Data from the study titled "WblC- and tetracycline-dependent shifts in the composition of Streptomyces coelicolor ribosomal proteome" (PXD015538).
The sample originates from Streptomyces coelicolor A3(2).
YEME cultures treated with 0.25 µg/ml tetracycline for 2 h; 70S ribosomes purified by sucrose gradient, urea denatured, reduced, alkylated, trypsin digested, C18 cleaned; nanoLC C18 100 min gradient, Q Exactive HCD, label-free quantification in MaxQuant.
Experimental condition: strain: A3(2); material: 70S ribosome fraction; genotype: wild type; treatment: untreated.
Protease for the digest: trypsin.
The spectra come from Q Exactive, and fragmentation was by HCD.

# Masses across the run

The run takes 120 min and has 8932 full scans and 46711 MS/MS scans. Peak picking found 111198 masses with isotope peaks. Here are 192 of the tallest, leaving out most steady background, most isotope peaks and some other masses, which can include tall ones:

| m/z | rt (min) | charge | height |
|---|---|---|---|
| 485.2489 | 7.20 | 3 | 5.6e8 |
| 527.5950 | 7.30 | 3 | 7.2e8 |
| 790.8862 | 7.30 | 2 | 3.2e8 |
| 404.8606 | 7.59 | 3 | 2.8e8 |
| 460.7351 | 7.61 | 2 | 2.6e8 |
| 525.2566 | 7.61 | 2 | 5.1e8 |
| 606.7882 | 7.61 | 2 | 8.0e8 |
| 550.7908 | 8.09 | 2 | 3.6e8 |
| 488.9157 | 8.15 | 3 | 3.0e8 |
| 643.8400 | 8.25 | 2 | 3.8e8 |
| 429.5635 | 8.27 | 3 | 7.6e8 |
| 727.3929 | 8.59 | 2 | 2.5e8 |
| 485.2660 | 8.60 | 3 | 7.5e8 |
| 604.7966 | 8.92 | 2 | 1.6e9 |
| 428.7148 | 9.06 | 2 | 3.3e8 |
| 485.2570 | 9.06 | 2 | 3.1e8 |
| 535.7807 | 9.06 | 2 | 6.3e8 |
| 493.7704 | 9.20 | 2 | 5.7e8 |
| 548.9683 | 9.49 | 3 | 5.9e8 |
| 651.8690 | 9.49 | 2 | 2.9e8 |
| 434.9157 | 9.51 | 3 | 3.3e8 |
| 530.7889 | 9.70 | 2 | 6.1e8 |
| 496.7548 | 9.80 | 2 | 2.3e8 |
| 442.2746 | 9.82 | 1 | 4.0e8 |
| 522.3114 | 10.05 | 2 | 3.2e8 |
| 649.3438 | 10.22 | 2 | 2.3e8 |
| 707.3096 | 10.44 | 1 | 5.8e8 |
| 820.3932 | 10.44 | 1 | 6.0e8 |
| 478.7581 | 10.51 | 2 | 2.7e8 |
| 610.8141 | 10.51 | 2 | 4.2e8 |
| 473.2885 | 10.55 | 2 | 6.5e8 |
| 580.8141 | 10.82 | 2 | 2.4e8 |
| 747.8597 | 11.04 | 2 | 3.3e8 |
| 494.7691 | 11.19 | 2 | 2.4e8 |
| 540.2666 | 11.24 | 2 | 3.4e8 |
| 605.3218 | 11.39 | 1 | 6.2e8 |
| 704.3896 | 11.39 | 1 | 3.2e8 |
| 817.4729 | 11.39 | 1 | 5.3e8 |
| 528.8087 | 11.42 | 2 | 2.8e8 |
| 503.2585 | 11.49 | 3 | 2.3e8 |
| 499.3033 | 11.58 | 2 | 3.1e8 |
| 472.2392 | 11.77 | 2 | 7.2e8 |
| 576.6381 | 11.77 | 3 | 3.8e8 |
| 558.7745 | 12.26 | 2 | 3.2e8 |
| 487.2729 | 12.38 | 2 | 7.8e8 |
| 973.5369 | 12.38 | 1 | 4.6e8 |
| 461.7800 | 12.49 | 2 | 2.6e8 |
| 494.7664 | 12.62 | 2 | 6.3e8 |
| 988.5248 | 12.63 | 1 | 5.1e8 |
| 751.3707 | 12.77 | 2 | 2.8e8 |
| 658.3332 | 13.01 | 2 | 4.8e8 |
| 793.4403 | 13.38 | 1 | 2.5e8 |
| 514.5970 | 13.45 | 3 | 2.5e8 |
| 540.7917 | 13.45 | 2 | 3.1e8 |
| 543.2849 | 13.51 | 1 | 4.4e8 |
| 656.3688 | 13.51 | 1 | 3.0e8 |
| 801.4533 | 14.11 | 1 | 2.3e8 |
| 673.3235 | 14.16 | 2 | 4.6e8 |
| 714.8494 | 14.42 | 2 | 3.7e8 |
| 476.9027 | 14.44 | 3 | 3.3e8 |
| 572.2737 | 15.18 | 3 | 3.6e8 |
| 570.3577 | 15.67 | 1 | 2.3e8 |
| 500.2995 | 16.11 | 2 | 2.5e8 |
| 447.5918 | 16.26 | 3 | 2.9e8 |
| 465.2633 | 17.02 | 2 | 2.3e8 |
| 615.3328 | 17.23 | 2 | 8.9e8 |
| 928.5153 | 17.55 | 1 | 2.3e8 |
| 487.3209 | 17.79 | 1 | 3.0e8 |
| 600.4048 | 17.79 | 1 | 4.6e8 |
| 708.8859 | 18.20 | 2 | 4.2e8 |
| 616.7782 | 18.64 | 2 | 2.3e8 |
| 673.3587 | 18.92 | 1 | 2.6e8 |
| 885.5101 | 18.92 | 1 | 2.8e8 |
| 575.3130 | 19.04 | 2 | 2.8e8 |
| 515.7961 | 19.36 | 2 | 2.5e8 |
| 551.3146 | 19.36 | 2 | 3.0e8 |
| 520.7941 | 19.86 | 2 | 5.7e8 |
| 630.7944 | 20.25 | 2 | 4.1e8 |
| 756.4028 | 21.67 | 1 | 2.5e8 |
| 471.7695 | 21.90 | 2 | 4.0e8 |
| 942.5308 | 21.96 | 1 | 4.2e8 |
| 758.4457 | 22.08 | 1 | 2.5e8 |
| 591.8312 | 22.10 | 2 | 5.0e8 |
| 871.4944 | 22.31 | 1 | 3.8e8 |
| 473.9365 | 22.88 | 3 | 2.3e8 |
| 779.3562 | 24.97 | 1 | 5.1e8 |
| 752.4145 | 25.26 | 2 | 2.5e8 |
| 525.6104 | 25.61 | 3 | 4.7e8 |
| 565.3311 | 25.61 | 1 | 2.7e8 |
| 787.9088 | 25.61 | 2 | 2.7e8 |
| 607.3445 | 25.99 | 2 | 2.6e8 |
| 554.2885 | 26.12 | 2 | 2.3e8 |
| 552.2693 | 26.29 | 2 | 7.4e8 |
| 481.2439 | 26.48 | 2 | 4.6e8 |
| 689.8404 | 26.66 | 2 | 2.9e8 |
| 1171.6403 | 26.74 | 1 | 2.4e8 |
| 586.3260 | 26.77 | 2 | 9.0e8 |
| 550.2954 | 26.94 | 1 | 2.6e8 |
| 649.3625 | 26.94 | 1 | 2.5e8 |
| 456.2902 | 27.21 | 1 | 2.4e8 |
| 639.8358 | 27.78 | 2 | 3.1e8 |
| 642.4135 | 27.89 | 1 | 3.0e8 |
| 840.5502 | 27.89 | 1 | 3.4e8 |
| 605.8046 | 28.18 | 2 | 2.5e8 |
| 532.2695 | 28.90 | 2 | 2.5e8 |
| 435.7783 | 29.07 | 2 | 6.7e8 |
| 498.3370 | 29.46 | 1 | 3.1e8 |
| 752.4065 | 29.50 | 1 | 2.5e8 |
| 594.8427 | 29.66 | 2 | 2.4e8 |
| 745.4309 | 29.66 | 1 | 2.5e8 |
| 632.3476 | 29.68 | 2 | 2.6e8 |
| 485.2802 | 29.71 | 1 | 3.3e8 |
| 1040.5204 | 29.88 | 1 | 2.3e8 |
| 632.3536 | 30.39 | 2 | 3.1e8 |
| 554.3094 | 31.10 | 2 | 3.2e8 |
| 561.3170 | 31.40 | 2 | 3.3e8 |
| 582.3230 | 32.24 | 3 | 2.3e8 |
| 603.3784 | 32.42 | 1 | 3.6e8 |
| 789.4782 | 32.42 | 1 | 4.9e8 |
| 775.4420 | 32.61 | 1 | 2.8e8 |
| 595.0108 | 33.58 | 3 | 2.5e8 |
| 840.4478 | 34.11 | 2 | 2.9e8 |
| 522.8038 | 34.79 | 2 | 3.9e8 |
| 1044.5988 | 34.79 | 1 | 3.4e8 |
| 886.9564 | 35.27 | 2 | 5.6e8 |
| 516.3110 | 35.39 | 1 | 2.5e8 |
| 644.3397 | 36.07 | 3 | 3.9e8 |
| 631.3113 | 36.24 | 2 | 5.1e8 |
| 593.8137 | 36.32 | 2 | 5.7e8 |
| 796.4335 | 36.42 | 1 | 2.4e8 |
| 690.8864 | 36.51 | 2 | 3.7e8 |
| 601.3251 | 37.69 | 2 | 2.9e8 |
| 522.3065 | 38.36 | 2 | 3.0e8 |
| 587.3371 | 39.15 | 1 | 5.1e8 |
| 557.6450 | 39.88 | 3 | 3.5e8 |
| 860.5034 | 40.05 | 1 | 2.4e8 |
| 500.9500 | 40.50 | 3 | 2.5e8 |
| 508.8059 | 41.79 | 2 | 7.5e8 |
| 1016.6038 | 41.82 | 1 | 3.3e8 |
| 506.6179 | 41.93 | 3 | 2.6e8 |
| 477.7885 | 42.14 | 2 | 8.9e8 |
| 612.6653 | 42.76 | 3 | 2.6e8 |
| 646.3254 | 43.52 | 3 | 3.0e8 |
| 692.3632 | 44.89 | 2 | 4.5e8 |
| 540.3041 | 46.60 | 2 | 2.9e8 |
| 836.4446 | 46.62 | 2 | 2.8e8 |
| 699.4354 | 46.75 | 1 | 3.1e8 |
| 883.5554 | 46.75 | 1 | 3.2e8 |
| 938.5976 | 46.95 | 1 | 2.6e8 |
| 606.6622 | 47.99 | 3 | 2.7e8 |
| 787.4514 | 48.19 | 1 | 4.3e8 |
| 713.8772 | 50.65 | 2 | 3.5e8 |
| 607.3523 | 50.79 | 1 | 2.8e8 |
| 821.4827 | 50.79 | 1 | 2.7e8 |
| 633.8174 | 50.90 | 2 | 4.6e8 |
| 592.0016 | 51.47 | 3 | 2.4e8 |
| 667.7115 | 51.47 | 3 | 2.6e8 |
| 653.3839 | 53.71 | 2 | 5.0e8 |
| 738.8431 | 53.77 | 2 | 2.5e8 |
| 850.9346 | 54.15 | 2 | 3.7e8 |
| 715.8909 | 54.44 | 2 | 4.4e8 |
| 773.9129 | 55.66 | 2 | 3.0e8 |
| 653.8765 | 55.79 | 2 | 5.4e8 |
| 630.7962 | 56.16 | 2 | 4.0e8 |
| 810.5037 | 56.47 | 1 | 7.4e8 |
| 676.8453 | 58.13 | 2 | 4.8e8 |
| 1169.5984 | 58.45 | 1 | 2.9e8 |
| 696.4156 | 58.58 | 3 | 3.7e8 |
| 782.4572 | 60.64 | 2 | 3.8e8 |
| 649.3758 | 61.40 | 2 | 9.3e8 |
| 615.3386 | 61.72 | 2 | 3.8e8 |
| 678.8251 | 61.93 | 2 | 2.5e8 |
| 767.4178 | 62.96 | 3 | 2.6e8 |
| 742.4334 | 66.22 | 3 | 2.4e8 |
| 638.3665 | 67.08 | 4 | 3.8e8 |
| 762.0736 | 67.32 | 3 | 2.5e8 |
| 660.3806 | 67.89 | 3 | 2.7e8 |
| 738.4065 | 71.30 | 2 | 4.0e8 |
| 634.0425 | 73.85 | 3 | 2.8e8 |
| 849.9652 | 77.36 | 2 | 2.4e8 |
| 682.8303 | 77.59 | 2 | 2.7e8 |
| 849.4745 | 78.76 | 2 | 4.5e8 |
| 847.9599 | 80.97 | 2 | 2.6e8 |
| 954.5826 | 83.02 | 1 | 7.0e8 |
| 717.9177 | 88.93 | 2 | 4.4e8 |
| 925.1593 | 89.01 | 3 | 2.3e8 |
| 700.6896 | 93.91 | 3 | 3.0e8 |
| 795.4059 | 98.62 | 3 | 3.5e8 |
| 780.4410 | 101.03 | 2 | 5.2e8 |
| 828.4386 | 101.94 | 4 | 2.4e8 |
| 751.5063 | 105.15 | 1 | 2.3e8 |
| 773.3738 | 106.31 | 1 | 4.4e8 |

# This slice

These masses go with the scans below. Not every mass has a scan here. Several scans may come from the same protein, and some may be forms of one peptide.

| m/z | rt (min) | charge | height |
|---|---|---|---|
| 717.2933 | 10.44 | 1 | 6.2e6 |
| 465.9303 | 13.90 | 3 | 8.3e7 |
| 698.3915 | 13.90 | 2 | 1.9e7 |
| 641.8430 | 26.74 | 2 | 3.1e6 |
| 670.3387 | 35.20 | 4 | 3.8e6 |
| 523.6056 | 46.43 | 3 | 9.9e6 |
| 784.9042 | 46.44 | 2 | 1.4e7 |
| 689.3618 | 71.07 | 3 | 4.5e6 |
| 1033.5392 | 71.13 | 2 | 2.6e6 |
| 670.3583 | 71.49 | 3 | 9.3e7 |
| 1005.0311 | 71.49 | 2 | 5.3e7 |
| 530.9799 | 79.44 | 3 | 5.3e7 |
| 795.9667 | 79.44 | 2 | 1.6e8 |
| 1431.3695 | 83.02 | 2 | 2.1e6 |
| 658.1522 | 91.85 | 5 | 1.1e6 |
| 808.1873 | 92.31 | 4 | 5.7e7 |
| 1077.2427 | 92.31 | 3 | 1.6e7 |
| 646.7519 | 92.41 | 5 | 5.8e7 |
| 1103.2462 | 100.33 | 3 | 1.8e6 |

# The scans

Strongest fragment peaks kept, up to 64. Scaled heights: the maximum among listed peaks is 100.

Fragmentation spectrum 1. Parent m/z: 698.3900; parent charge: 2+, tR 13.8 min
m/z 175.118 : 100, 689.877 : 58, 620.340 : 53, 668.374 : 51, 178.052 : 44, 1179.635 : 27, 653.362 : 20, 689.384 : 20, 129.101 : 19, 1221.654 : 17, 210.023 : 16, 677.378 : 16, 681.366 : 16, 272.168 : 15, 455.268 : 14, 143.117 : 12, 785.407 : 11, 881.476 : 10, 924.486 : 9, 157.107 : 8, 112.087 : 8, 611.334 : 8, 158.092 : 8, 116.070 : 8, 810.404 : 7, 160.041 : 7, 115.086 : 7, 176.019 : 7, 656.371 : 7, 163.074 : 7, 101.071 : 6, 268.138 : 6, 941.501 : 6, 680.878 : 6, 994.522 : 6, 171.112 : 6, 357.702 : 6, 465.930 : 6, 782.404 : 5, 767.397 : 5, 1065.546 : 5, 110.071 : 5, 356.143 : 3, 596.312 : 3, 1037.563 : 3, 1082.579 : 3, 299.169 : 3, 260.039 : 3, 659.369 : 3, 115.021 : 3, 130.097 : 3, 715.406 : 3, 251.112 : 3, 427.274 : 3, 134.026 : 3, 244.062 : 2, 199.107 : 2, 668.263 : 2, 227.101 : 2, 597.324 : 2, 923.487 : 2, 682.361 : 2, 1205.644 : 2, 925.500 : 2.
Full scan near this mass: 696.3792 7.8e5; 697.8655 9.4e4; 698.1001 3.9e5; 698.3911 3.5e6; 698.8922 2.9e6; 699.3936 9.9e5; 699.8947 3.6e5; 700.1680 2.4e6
Peptide: GLQRPEEIAARR
Confidence in the match: 99%
From: Small ribosomal subunit protein uS5 (rpsE, P46790)
Ions assigned: 175.118 y1; 941.501 y8; 171.112 b2; 299.169 b3; 455.268 b4; 681.366 b6; 810.404 b7; 923.487 b8; 994.522 b9; 1221.654 b11; 611.334 b11^2+; 157.107 y1-H2O; 158.092 y1-NH3; 924.486 y8-NH3; 143.117 a2; 427.274 a4; 782.404 a7; 689.384 precursor-H2O^2+; 689.877 precursor-NH3^2+; 356.143 internal-PEE; 101.071 immonium Q; 112.087 immonium R-NH3

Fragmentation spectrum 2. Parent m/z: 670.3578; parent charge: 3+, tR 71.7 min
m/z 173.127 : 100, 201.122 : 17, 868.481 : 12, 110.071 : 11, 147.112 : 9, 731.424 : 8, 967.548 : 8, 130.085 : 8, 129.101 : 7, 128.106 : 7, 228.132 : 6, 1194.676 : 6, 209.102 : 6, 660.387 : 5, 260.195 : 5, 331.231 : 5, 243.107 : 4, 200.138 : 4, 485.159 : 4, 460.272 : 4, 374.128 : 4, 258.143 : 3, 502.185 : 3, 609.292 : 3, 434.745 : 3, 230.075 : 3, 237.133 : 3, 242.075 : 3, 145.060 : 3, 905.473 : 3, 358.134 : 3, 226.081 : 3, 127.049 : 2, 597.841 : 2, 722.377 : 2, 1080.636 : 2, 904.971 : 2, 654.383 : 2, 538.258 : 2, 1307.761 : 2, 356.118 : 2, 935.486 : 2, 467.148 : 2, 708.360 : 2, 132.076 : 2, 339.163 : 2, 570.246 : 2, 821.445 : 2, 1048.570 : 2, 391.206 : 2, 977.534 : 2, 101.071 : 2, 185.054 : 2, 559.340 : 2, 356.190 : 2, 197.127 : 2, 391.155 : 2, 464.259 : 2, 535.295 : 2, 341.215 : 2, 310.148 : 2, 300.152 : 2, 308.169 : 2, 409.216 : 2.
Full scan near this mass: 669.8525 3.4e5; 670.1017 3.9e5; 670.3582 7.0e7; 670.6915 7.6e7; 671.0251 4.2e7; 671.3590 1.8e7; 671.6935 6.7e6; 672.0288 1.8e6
Peptide: SLGSDNQINIVHATVEALK
Confidence in the match: 99%
From: Small ribosomal subunit protein uS5 (rpsE, P46790)
Ions assigned: 147.112 y1; 260.195 y2; 331.231 y3; 460.272 y4; 559.340 y5; 660.387 y6; 731.424 y7; 868.481 y8; 434.745 y8^2+; 967.548 y9; 1080.636 y10; 1194.676 y11; 597.841 y11^2+; 1307.761 y12; 654.383 y12^2+; 904.971 y17^2+; 201.122 b2; 258.143 b3; 129.101 y1-H2O; 130.085 y1-NH3; 173.127 a2; 127.049 internal-GS-H2O; 145.060 internal-GS; 200.138 internal-IN-CO; 209.102 internal-HA; 228.132 internal-IN; 230.075 internal-DN; 237.133 internal-VH; 243.107 internal-NQ; 300.152 internal-VEA; 308.169 internal-VHA; 310.148 internal-HAT; 341.215 internal-INI; 356.190 internal-NQI; 358.134 internal-DNQ; 374.128 internal-GSDN; 409.216 internal-VHAT; 464.259 internal-NIVH; 101.071 immonium Q; 110.071 immonium H; 905.473 y17^2+ isotope

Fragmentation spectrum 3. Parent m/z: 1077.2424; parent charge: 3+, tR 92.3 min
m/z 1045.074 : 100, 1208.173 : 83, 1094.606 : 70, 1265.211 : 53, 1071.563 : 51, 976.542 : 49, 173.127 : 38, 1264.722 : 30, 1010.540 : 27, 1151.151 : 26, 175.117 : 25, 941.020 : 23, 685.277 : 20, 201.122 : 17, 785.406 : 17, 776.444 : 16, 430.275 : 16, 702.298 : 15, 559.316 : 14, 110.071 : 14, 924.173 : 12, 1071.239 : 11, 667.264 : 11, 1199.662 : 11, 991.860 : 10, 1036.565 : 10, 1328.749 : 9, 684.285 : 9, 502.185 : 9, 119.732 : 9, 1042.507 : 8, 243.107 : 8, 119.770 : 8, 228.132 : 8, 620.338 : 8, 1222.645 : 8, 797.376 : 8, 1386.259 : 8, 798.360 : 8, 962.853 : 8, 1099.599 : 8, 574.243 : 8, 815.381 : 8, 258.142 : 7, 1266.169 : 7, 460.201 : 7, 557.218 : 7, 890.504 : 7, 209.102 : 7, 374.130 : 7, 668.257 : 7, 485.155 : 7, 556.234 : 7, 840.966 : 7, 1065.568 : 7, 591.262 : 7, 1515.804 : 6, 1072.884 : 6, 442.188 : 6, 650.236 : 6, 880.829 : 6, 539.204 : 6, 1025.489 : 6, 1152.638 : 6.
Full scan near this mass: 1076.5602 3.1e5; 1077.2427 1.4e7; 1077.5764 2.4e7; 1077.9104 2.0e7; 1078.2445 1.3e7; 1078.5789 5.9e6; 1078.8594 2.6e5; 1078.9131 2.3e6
Relative to scan 2, the neutral mass is about 1220.65 Da heavier. Recurring here: that scan's b2 and b3. Moved by the same mass, divided by the ion's charge: scan 2's y8^2+ to 1045.074 (y19^2+ here), y11^2+ to 1208.173 (y22^2+ here), y12^2+ to 1264.722 (y23^2+ here).
Peptide: SLGSDNQINIVHATVEALKGLQRPEEIAAR
Confidence in the match: 99%
From: Small ribosomal subunit protein uS5 (rpsE, P46790)
Ions assigned: 175.117 y1; 430.275 y4; 559.316 y5; 785.406 y7; 620.338 y11^2+; 776.444 y14^2+; 840.966 y15^2+; 890.504 y16^2+; 941.020 y17^2+; 976.542 y18^2+; 1045.074 y19^2+; 1094.606 y20^2+; 1151.151 y21^2+; 1208.173 y22^2+; 1264.722 y23^2+; 1328.749 y24^2+; 1010.540 y28^3+; 201.122 b2; 258.142 b3; 460.201 b5; 574.243 b6; 702.298 b7; 815.381 b8; 1042.507 b10; 1222.645 y11-NH3; 1036.565 y19-NH3^2+; 1199.662 y22-NH3^2+; 442.188 b5-H2O; 556.234 b6-H2O; 557.218 b6-NH3; 684.285 b7-H2O; 685.277 b7-NH3; 797.376 b8-H2O; 798.360 b8-NH3; 1025.489 b10-NH3; 173.127 a2; 1071.239 precursor-H2O^3+; 1071.563 precursor-NH3^3+; 209.102 internal-HA; 228.132 internal-IN; 243.107 internal-NQ; 374.130 internal-GSDN; 110.071 immonium H

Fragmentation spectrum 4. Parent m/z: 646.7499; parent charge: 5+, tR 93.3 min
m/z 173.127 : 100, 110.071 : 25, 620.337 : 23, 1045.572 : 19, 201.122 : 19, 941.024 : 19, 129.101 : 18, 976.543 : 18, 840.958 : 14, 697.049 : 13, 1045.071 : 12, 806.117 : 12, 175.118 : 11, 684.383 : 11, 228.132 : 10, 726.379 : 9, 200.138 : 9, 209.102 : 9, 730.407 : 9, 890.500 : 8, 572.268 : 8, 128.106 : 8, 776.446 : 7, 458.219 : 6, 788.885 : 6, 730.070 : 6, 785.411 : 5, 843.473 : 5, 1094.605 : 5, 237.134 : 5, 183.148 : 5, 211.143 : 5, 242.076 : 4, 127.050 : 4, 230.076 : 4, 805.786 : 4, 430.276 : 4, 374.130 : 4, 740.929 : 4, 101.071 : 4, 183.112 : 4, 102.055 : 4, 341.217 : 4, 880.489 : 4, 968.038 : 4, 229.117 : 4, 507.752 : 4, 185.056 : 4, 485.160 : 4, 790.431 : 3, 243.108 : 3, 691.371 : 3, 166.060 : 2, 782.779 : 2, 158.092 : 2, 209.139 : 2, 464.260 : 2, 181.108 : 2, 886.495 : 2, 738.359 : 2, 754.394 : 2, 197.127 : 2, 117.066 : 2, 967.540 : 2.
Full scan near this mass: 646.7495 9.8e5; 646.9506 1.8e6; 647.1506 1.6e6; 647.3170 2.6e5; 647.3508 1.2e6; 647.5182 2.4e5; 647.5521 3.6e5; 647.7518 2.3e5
Same neutral mass as scan 3, in a different charge state. The peaks in common include that scan's y11^2+, y14^2+, y15^2+, y16^2+, y17^2+, y18^2+, y19^2+ and y20^2+.
Peptide: SLGSDNQINIVHATVEALKGLQRPEEIAAR
Confidence in the match: 99%
From: Small ribosomal subunit protein uS5 (rpsE, P46790)
Ions assigned: 175.118 y1; 430.276 y4; 785.411 y7; 620.337 y11^2+; 684.383 y12^2+; 740.929 y13^2+; 776.446 y14^2+; 840.958 y15^2+; 890.500 y16^2+; 941.024 y17^2+; 976.543 y18^2+; 1045.071 y19^2+; 697.049 y19^3+; 1094.605 y20^2+; 730.070 y20^3+; 805.786 y22^3+; 843.473 y23^3+; 201.122 b2; 158.092 y1-NH3; 967.540 y18-H2O^2+; 968.038 y18-NH3^2+; 183.112 b2-H2O; 173.127 a2; 181.108 internal-HA-CO; 200.138 internal-IN-CO; 209.102 internal-HA; 209.139 internal-VH-CO; 228.132 internal-IN; 229.117 internal-VE; 230.076 internal-DN; 237.134 internal-VH; 243.108 internal-NQ; 341.217 internal-INI; 374.130 internal-GSDN; 464.260 internal-NIVH; 101.071 immonium Q; 102.055 immonium E; 110.071 immonium H; 730.407 y20^3+ isotope; 806.117 y22^3+ isotope; 1045.572 y19^2+ isotope

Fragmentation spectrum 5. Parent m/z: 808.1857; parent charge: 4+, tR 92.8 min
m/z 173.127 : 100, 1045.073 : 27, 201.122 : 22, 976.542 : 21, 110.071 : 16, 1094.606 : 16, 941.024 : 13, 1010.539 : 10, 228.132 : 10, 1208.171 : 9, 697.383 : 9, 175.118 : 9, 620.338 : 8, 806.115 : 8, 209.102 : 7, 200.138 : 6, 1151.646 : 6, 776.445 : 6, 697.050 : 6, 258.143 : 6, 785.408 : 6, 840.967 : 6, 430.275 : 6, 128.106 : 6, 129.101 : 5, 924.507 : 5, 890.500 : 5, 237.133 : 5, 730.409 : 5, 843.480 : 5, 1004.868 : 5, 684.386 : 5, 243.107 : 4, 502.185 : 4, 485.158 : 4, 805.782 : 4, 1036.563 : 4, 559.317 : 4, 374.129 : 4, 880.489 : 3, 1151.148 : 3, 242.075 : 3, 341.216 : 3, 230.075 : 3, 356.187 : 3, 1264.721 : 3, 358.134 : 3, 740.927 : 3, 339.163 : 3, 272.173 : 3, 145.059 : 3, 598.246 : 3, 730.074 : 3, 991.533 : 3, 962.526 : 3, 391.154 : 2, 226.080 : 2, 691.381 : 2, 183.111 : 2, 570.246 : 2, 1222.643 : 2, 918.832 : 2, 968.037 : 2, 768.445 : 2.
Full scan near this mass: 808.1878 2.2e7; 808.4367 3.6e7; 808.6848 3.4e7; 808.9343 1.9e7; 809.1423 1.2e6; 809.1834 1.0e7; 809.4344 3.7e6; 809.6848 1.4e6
The same neutral mass as scan 4, in a different charge state and at about the same time. The peaks in common include scan 4's y17^2+, y18^2+, y19^2+, y19^3+, y20^2+, y20^3+, y22^3+ and y23^3+.
Peptide: SLGSDNQINIVHATVEALKGLQRPEEIAAR
Confidence in the match: 99%
From: Small ribosomal subunit protein uS5 (rpsE, P46790)
Ions assigned: 175.118 y1; 430.275 y4; 559.317 y5; 785.408 y7; 620.338 y11^2+; 684.386 y12^2+; 740.927 y13^2+; 776.445 y14^2+; 840.967 y15^2+; 890.500 y16^2+; 941.024 y17^2+; 976.542 y18^2+; 1045.073 y19^2+; 697.050 y19^3+; 1094.606 y20^2+; 730.074 y20^3+; 1151.148 y21^2+; 1208.171 y22^2+; 805.782 y22^3+; 1264.721 y23^2+; 843.480 y23^3+; 962.526 y26^3+; 991.533 y27^3+; 1010.539 y28^3+; 201.122 b2; 258.143 b3; 1222.643 y11-NH3; 968.037 y18-NH3^2+; 1036.563 y19-NH3^2+; 183.111 b2-H2O; 173.127 a2; 145.059 internal-GS; 200.138 internal-IN-CO; 209.102 internal-HA; 228.132 internal-IN; 230.075 internal-DN; 237.133 internal-VH; 243.107 internal-NQ; 341.216 internal-INI; 358.134 internal-DNQ; 374.129 internal-GSDN; 110.071 immonium H; 697.383 y19^3+ isotope; 730.409 y20^3+ isotope; 806.115 y22^3+ isotope; 1151.646 y21^2+ isotope

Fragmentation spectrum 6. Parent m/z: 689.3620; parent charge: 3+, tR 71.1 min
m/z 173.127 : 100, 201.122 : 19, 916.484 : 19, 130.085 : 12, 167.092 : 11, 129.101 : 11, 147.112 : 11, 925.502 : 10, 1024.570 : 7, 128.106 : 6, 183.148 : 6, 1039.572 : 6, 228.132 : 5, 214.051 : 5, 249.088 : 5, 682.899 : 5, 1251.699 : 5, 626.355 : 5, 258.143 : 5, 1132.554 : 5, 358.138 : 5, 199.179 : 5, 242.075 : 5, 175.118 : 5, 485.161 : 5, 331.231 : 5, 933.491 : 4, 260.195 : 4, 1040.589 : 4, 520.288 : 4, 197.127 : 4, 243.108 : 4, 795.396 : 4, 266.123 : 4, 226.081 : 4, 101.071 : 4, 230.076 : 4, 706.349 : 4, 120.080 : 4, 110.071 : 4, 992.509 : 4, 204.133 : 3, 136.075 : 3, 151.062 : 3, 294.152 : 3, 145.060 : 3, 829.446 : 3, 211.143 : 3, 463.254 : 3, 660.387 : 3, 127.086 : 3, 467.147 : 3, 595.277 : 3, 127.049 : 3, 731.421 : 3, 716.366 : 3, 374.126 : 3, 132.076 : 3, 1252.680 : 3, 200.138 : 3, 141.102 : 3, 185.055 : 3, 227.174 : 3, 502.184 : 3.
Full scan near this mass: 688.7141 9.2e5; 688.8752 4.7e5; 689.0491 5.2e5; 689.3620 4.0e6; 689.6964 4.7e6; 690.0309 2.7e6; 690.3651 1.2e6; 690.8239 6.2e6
Compared with scan 2, the neutral mass is about 57.01 Da heavier. The peaks in common include that scan's b2, b3, y1, y2, y3, y6 and y7. Moved by the same mass, divided by the ion's charge: scan 2's y8 to 925.502, y8^2+ to 463.254, y9 to 1024.570, y11 to 1251.699, y11^2+ to 626.355.
Peptide: SLGSDNQINIVH(cam)ATVEALK
Confidence in the match: 90%
From: Small ribosomal subunit protein uS5 (rpsE, P46790)
Ions assigned: 147.112 y1; 260.195 y2; 331.231 y3; 660.387 y6; 731.421 y7; 925.502 y8; 463.254 y8^2+; 1024.570 y9; 1251.699 y11; 626.355 y11^2+; 682.899 y12^2+; 933.491 y17^2+; 201.122 b2; 258.143 b3; 129.101 y1-H2O; 130.085 y1-NH3; 795.396 b15-NH3^2+; 173.127 a2; 127.049 internal-GS-H2O; 145.060 internal-GS; 200.138 internal-IN-CO; 228.132 internal-IN; 230.076 internal-DN; 243.108 internal-NQ; 266.123 internal-H(cam)A; 294.152 internal-VH(cam); 374.126 internal-GSDN; 101.071 immonium Q; 110.071 immonium H

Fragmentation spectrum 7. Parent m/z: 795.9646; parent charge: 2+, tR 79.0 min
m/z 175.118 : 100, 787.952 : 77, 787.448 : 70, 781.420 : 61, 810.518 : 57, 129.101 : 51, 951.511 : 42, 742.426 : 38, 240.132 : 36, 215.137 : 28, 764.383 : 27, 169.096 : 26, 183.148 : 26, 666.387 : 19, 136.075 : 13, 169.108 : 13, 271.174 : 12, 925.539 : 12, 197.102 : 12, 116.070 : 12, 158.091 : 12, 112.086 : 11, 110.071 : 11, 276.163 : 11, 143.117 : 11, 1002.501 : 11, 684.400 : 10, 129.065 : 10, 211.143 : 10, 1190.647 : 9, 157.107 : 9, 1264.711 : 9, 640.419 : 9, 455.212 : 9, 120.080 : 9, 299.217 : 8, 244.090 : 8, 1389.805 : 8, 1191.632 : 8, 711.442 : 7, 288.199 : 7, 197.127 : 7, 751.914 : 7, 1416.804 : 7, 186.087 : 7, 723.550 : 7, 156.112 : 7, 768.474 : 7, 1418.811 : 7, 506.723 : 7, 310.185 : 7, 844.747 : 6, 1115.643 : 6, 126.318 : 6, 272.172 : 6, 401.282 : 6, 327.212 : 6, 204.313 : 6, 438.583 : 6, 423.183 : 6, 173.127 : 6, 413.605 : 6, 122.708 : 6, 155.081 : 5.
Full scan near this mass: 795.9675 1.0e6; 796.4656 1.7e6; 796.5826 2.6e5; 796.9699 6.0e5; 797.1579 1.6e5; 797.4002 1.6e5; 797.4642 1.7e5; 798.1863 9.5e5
Peptide: RGLPLEDVAPAALLR
Confidence in the match: 99%
From: Small ribosomal subunit protein uS5 (rpsE, P46790)
Ions assigned: 175.118 y1; 288.199 y2; 401.282 y3; 640.419 y6; 711.442 y7; 810.518 y8; 925.539 y9; 1264.711 y12; 327.212 b3; 666.387 b6; 781.420 b7; 951.511 b9; 1190.647 b12; 1416.804 b14; 157.107 y1-H2O; 158.091 y1-NH3; 271.174 y2-NH3; 197.102 b2-NH3; 310.185 b3-NH3; 764.383 b7-NH3; 299.217 a3; 787.448 precursor-NH3^2+; 169.096 internal-AP; 183.148 internal-LP-CO; 211.143 internal-LP; 240.132 internal-APA; 455.212 internal-PLED; 112.086 immonium R-NH3; 787.952 precursor-NH3^2+ isotope

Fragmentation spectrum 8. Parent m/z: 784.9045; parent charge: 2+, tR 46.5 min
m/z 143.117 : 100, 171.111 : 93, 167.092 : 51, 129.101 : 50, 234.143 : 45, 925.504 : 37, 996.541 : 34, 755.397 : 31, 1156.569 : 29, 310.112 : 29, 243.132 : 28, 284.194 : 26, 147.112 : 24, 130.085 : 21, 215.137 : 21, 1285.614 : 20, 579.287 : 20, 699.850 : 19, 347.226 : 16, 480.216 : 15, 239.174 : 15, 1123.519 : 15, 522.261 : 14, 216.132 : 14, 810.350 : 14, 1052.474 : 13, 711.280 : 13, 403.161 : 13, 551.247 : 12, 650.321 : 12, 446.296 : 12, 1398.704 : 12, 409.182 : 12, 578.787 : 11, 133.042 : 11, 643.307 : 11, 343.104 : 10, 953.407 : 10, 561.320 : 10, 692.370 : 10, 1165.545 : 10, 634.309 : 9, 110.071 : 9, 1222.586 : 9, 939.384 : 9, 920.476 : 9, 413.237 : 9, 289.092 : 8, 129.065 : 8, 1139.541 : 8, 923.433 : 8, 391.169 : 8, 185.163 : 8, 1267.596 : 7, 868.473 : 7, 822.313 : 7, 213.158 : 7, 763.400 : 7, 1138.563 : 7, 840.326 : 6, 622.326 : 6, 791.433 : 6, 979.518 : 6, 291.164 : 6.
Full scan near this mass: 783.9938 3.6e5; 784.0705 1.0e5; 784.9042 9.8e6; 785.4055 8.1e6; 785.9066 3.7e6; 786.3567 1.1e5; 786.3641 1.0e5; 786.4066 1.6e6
Peptide: AVLEC(cam)AGIH(cam)DVLSK
Confidence in the match: 90%
From: Small ribosomal subunit protein uS5 (rpsE, P46790)
Ions assigned: 147.112 y1; 234.143 y2; 347.226 y3; 446.296 y4; 561.320 y5; 755.397 y6; 868.473 y7; 925.504 y8; 996.541 y9; 1156.569 y10; 578.787 y10^2+; 1285.614 y11; 643.307 y11^2+; 1398.704 y12; 699.850 y12^2+; 171.111 b2; 284.194 b3; 413.237 b4; 1123.519 b10; 1222.586 b11; 129.101 y1-H2O; 130.085 y1-NH3; 216.132 y2-H2O; 979.518 y9-NH3; 1138.563 y10-H2O; 1139.541 y10-NH3; 1267.596 y11-H2O; 634.309 y11-H2O^2+; 143.117 a2; 129.065 internal-AG; 185.163 internal-VL-CO; 213.158 internal-VL; 215.137 internal-LE-CO; 243.132 internal-LE; 289.092 internal-C(cam)AG; 310.112 internal-H(cam)D; 403.161 internal-LEC(cam); 409.182 internal-H(cam)DV; 480.216 internal-GIH(cam)D; 522.261 internal-IH(cam)DV; 110.071 immonium H; 133.042 immonium C(cam)

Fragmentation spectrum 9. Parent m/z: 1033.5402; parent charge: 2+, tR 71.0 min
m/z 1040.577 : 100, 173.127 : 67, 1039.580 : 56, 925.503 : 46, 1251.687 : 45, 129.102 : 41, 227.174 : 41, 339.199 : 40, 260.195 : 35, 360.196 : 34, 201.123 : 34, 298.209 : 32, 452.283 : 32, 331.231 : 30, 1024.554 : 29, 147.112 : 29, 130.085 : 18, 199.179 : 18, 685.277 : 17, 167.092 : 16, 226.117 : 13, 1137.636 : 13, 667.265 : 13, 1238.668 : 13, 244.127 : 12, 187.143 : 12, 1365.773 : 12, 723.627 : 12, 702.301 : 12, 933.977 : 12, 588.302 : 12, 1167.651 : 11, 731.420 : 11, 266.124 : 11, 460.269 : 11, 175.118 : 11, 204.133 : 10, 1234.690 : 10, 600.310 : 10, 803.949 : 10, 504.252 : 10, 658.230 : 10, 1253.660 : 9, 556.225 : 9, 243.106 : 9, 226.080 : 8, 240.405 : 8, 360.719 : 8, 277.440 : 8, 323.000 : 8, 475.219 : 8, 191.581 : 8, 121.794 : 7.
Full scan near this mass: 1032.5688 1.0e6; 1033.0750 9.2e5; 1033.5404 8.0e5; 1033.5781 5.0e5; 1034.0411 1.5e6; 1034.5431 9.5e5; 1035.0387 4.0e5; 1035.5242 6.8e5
Same neutral mass as scan 6, in a different charge state and at about the same time. Recurring here: scan 6's b2, y1, y2, y3, y7, y8 and y11.
Peptide: SLGSDNQINIVH(cam)ATVEALK
Confidence in the match: 90%
From: Small ribosomal subunit protein uS5 (rpsE, P46790)
Ions assigned: 147.112 y1; 260.195 y2; 331.231 y3; 460.269 y4; 731.420 y7; 925.503 y8; 1137.636 y10; 1251.687 y11; 803.949 y14^2+; 201.123 b2; 702.301 b7; 129.102 y1-H2O; 130.085 y1-NH3; 1234.690 y11-NH3; 556.225 b6-H2O; 685.277 b7-NH3; 173.127 a2; 1024.554 precursor-H2O^2+

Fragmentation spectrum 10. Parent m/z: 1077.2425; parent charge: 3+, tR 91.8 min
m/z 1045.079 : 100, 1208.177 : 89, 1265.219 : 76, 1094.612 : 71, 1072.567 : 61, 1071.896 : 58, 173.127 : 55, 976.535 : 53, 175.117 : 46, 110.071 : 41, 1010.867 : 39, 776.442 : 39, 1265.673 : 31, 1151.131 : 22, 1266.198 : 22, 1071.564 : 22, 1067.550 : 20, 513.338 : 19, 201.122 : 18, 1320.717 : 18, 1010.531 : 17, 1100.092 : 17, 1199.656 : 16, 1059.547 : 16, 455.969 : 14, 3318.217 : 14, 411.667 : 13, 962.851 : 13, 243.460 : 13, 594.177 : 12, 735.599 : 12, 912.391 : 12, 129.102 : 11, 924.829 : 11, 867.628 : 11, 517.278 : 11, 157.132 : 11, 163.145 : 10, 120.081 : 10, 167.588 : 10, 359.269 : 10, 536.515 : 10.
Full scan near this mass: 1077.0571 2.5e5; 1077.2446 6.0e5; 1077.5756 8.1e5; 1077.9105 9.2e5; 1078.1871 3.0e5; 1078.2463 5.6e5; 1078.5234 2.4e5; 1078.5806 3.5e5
The same precursor as scan 3. Recurring here: scan 3's y1, y14^2+, y18^2+, y19^2+, y20^2+, y21^2+, y22^2+ and y28^3+.
Peptide: SLGSDNQINIVHATVEALKGLQRPEEIAAR
Confidence in the match: 60%
From: Small ribosomal subunit protein uS5 (rpsE, P46790), if the peptide is right
Ions assigned: 175.117 y1; 776.442 y14^2+; 976.535 y18^2+; 1045.079 y19^2+; 1094.612 y20^2+; 1151.131 y21^2+; 1208.177 y22^2+; 1010.531 y28^3+; 201.122 b2; 1199.656 y22-NH3^2+; 912.391 b9-NH3; 1072.567 b21-NH3^2+; 173.127 a2; 1071.564 precursor-NH3^3+; 110.071 immonium H; 1010.867 y28^3+ isotope; 1071.896 precursor-NH3^3+ isotope

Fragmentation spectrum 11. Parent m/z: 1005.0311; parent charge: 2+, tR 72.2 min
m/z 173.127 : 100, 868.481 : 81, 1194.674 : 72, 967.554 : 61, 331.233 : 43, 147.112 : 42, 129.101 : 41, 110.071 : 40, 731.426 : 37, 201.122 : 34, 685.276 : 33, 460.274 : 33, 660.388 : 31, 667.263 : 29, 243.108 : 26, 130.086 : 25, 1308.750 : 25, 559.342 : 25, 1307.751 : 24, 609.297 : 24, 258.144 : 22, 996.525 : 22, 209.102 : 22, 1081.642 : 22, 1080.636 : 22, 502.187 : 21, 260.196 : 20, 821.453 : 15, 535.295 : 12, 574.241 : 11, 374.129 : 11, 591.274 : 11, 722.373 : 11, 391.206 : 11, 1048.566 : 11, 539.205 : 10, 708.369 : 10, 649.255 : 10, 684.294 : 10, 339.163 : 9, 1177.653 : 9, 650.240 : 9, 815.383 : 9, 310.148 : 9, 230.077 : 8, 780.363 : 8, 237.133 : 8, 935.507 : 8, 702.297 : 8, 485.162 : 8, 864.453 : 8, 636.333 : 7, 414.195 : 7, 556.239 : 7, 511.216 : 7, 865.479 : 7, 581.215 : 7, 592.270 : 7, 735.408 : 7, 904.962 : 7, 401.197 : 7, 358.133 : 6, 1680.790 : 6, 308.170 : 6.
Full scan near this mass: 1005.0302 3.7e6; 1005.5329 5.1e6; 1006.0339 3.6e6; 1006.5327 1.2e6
Same neutral mass as scan 2, in a different charge state. Recurring here: that scan's y6, y7, y8, y9, y10, y11, y12 and y17^2+.
Peptide: SLGSDNQINIVHATVEALK
Confidence in the match: 99%
From: Small ribosomal subunit protein uS5 (rpsE, P46790)
Ions assigned: 147.112 y1; 260.196 y2; 331.233 y3; 460.274 y4; 559.342 y5; 660.388 y6; 731.426 y7; 868.481 y8; 967.554 y9; 1080.636 y10; 1194.674 y11; 1307.751 y12; 904.962 y17^2+; 201.122 b2; 258.144 b3; 574.241 b6; 702.297 b7; 815.383 b8; 129.101 y1-H2O; 130.086 y1-NH3; 1177.653 y11-NH3; 556.239 b6-H2O; 684.294 b7-H2O; 685.276 b7-NH3; 173.127 a2; 996.525 precursor-NH3^2+; 209.102 internal-HA; 230.077 internal-DN; 237.133 internal-VH; 243.108 internal-NQ; 308.170 internal-VHA; 310.148 internal-HAT; 358.133 internal-DNQ; 374.129 internal-GSDN; 110.071 immonium H; 1081.642 y10 isotope; 1308.750 y12 isotope

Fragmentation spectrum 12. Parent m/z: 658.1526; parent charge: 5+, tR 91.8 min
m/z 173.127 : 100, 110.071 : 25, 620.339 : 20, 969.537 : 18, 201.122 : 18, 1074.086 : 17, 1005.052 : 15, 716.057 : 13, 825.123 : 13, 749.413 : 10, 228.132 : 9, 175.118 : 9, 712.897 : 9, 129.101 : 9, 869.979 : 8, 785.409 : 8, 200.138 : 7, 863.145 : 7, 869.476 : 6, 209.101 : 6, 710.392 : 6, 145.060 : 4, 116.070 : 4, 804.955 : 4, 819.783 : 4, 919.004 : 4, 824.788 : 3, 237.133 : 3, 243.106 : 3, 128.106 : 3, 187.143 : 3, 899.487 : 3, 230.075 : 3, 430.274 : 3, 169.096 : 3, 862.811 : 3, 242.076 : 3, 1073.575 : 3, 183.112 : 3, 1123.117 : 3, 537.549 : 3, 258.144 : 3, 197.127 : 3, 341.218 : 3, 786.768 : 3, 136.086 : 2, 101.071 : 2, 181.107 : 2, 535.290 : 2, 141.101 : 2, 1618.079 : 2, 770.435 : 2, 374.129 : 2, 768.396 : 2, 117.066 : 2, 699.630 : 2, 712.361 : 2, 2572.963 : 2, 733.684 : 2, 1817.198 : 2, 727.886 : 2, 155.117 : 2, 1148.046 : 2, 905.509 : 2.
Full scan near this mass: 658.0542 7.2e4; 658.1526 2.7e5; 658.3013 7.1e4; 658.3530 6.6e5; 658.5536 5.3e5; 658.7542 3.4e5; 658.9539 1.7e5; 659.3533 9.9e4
Against scan 5, the neutral mass is about 57.01 Da heavier. Shared peaks include scan 5's b2, b3, y1, y4, y7 and y11^2+. Shifted by that mass, divided by the ion's charge: scan 5's y12^2+ to 712.897, y14^2+ to 804.955, y15^2+ to 869.476, y16^2+ to 919.004, y17^2+ to 969.537.
Peptide: SLGSDNQINIVHATVEALK(cam)GLQRPEEIAAR
Confidence in the match: 75%
From: Small ribosomal subunit protein uS5 (rpsE, P46790), if the peptide is right
Ions assigned: 175.118 y1; 430.274 y4; 785.409 y7; 535.290 y9^2+; 620.339 y11^2+; 712.897 y12^2+; 804.955 y14^2+; 869.476 y15^2+; 919.004 y16^2+; 969.537 y17^2+; 1005.052 y18^2+; 1073.575 y19^2+; 716.057 y19^3+; 1123.117 y20^2+; 786.768 y21^3+; 824.788 y22^3+; 201.122 b2; 258.144 b3; 183.112 b2-H2O; 173.127 a2; 117.066 internal-GS-CO; 145.060 internal-GS; 181.107 internal-HA-CO; 200.138 internal-IN-CO; 209.101 internal-HA; 228.132 internal-IN; 230.075 internal-DN; 237.133 internal-VH; 243.106 internal-NQ; 341.218 internal-INI; 374.129 internal-GSDN; 101.071 immonium Q; 110.071 immonium H; 869.979 y15^2+ isotope

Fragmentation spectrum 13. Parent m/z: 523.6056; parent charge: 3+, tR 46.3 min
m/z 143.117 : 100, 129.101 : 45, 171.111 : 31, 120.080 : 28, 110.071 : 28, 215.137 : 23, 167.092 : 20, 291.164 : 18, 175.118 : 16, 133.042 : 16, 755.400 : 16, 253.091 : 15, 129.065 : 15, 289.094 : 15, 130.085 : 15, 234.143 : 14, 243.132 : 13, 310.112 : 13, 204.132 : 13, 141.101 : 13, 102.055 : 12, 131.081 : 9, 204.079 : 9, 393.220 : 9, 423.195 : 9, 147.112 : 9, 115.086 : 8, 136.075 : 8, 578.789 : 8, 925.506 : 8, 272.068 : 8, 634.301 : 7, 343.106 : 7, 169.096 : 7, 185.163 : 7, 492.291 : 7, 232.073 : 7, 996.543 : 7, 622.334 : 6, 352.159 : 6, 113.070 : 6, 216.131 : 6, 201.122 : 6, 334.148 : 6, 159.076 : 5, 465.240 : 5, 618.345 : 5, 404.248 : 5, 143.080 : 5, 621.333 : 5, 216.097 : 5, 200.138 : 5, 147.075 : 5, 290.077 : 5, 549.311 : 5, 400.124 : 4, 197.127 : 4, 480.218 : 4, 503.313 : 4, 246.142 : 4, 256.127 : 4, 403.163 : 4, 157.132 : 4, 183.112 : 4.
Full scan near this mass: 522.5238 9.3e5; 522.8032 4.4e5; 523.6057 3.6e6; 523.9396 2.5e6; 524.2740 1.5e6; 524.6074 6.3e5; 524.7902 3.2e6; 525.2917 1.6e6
Peptide: unknown

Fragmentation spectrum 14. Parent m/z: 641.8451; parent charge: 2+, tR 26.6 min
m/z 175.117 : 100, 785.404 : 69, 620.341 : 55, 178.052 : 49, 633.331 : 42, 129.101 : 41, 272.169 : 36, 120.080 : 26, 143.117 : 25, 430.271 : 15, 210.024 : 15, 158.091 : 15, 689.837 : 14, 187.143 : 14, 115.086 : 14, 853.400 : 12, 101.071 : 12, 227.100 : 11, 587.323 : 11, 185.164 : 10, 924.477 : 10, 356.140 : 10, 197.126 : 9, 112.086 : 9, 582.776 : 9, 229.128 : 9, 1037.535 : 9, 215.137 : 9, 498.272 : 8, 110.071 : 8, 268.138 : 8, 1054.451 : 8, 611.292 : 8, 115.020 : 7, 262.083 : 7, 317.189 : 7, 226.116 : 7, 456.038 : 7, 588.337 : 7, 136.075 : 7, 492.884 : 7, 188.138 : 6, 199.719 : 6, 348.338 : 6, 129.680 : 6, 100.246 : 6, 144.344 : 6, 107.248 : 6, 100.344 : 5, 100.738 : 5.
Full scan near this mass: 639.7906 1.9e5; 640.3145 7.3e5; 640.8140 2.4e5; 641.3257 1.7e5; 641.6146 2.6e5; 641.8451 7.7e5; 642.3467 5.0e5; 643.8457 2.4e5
Against scan 3, this peptide measures about 1947.03 Da lighter. Shared peaks include that scan's y1, y4 and y7.
Peptide: (carb)-GLQRPEEIAAR
Confidence in the match: 80%
From: Small ribosomal subunit protein uS5 (rpsE, P46790), if the peptide is right
Ions assigned: 175.117 y1; 317.189 y3; 430.271 y4; 785.404 y7; 498.272 b4; 853.400 b7; 1037.535 b9; 158.091 y1-NH3; 229.128 y2-NH3; 924.477 y8-NH3; 633.331 precursor-NH3^2+; 356.140 internal-PEE; 611.292 internal-PEEIAA; 101.071 immonium Q; 112.086 immonium R-NH3

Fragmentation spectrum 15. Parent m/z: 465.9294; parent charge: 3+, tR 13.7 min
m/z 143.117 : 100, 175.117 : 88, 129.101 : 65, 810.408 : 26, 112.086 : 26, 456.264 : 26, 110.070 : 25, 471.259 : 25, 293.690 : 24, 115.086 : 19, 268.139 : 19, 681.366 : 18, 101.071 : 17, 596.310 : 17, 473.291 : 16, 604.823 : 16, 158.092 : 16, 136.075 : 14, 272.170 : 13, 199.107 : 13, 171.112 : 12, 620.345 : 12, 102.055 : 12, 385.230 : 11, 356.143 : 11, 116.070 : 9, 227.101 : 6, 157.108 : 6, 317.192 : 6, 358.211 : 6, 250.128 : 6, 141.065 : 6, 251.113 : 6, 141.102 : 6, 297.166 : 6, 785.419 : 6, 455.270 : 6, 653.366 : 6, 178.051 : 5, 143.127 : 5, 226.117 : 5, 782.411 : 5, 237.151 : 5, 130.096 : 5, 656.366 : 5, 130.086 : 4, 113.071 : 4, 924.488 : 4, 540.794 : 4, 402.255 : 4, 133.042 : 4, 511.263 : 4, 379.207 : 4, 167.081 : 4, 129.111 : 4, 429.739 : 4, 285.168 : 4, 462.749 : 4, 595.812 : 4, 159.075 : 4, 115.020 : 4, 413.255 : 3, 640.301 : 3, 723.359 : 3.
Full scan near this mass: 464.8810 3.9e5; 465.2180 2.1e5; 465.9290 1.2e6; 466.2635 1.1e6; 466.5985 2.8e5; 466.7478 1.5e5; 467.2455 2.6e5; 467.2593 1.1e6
Same neutral mass as scan 1, in a different charge state and at about the same time. Recurring here: scan 1's b2, b4, b6, b7 and y1.
Peptide: GLQRPEEIAARR
Confidence in the match: 99%
From: Small ribosomal subunit protein uS5 (rpsE, P46790)
Ions assigned: 175.117 y1; 402.255 y3; 473.291 y4; 237.151 y4^2+; 293.690 y5^2+; 358.211 y6^2+; 471.259 y8^2+; 171.112 b2; 455.270 b4; 681.366 b6; 810.408 b7; 157.108 y1-H2O; 158.092 y1-NH3; 385.230 y3-NH3; 456.264 y4-NH3; 924.488 y8-NH3; 462.749 y8-NH3^2+; 540.794 y9-NH3^2+; 604.823 y10-NH3^2+; 143.117 a2; 653.366 a6; 782.411 a7; 199.107 internal-PE-CO; 227.101 internal-PE; 356.143 internal-PEE; 511.263 internal-QRPE; 101.071 immonium Q; 102.055 immonium E; 112.086 immonium R-NH3

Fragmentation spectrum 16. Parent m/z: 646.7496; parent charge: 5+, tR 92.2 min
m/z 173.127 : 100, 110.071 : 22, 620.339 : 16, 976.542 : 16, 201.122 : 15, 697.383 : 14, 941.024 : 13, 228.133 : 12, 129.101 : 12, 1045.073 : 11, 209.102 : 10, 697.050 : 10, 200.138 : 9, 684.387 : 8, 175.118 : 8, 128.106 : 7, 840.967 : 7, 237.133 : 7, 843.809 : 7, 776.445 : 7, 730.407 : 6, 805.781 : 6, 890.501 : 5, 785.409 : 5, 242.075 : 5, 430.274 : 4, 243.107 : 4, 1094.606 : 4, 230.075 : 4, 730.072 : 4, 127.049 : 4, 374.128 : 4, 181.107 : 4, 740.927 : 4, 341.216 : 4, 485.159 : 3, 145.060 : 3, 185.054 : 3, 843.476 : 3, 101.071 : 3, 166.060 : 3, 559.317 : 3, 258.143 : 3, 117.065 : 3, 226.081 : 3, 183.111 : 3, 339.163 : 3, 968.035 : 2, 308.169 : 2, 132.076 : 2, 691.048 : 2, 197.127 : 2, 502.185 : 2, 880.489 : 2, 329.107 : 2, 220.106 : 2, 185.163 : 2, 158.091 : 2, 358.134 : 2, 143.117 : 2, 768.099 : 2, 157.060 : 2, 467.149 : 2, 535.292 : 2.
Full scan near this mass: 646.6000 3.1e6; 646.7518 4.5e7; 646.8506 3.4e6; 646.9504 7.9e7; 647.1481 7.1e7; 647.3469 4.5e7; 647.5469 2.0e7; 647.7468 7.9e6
The same precursor as scan 4. The peaks in common include scan 4's y17^2+, y18^2+, y19^2+, y19^3+, y20^2+, y20^3+, y22^3+ and y23^3+.
Peptide: SLGSDNQINIVHATVEALKGLQRPEEIAAR
Confidence in the match: 99%
From: Small ribosomal subunit protein uS5 (rpsE, P46790)
Ions assigned: 175.118 y1; 430.274 y4; 559.317 y5; 785.409 y7; 535.292 y9^2+; 620.339 y11^2+; 684.387 y12^2+; 740.927 y13^2+; 776.445 y14^2+; 840.967 y15^2+; 890.501 y16^2+; 941.024 y17^2+; 976.542 y18^2+; 1045.073 y19^2+; 697.050 y19^3+; 1094.606 y20^2+; 730.072 y20^3+; 805.781 y22^3+; 843.476 y23^3+; 201.122 b2; 258.143 b3; 158.091 y1-NH3; 968.035 y18-NH3^2+; 183.111 b2-H2O; 173.127 a2; 117.065 internal-GS-CO; 127.049 internal-GS-H2O; 145.060 internal-GS; 181.107 internal-HA-CO; 200.138 internal-IN-CO; 209.102 internal-HA; 228.133 internal-IN; 230.075 internal-DN; 237.133 internal-VH; 243.107 internal-NQ; 308.169 internal-VHA; 341.216 internal-INI; 358.134 internal-DNQ; 374.128 internal-GSDN; 101.071 immonium Q; 110.071 immonium H; 697.383 y19^3+ isotope; 730.407 y20^3+ isotope; 843.809 y23^3+ isotope

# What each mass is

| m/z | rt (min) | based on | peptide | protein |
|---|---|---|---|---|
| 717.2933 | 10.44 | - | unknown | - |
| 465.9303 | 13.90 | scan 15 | GLQRPEEIAARR | rpsE |
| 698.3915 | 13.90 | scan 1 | GLQRPEEIAARR | rpsE |
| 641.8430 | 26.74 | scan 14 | (carb)-GLQRPEEIAAR (uncertain) | rpsE, if the peptide is right |
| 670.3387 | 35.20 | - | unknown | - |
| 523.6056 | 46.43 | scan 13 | unknown | - |
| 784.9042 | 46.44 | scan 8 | AVLEC(cam)AGIH(cam)DVLSK | rpsE |
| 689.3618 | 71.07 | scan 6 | SLGSDNQINIVH(cam)ATVEALK | rpsE |
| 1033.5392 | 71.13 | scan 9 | SLGSDNQINIVH(cam)ATVEALK | rpsE |
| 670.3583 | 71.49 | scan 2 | SLGSDNQINIVHATVEALK | rpsE |
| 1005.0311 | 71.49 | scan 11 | SLGSDNQINIVHATVEALK | rpsE |
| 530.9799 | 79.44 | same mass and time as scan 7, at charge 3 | RGLPLEDVAPAALLR | rpsE |
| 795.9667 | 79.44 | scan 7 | RGLPLEDVAPAALLR | rpsE |
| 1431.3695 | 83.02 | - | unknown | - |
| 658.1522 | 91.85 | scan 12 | SLGSDNQINIVHATVEALK(cam)GLQRPEEIAAR (uncertain) | rpsE, if the peptide is right |
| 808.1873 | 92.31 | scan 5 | SLGSDNQINIVHATVEALKGLQRPEEIAAR | rpsE |
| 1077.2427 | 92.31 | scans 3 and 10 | SLGSDNQINIVHATVEALKGLQRPEEIAAR | rpsE |
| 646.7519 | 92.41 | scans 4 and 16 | SLGSDNQINIVHATVEALKGLQRPEEIAAR | rpsE |
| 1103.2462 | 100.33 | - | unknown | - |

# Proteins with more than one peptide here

- Scans 1, 2, 3, 4, 5, 6, 7, 8, 9, 11, 15 and 16: 5 peptides of Small ribosomal subunit protein uS5 (rpsE, P46790). These scans cover residues 136-194 of its 201 residues. Scans 10, 12 and 14 may belong here too.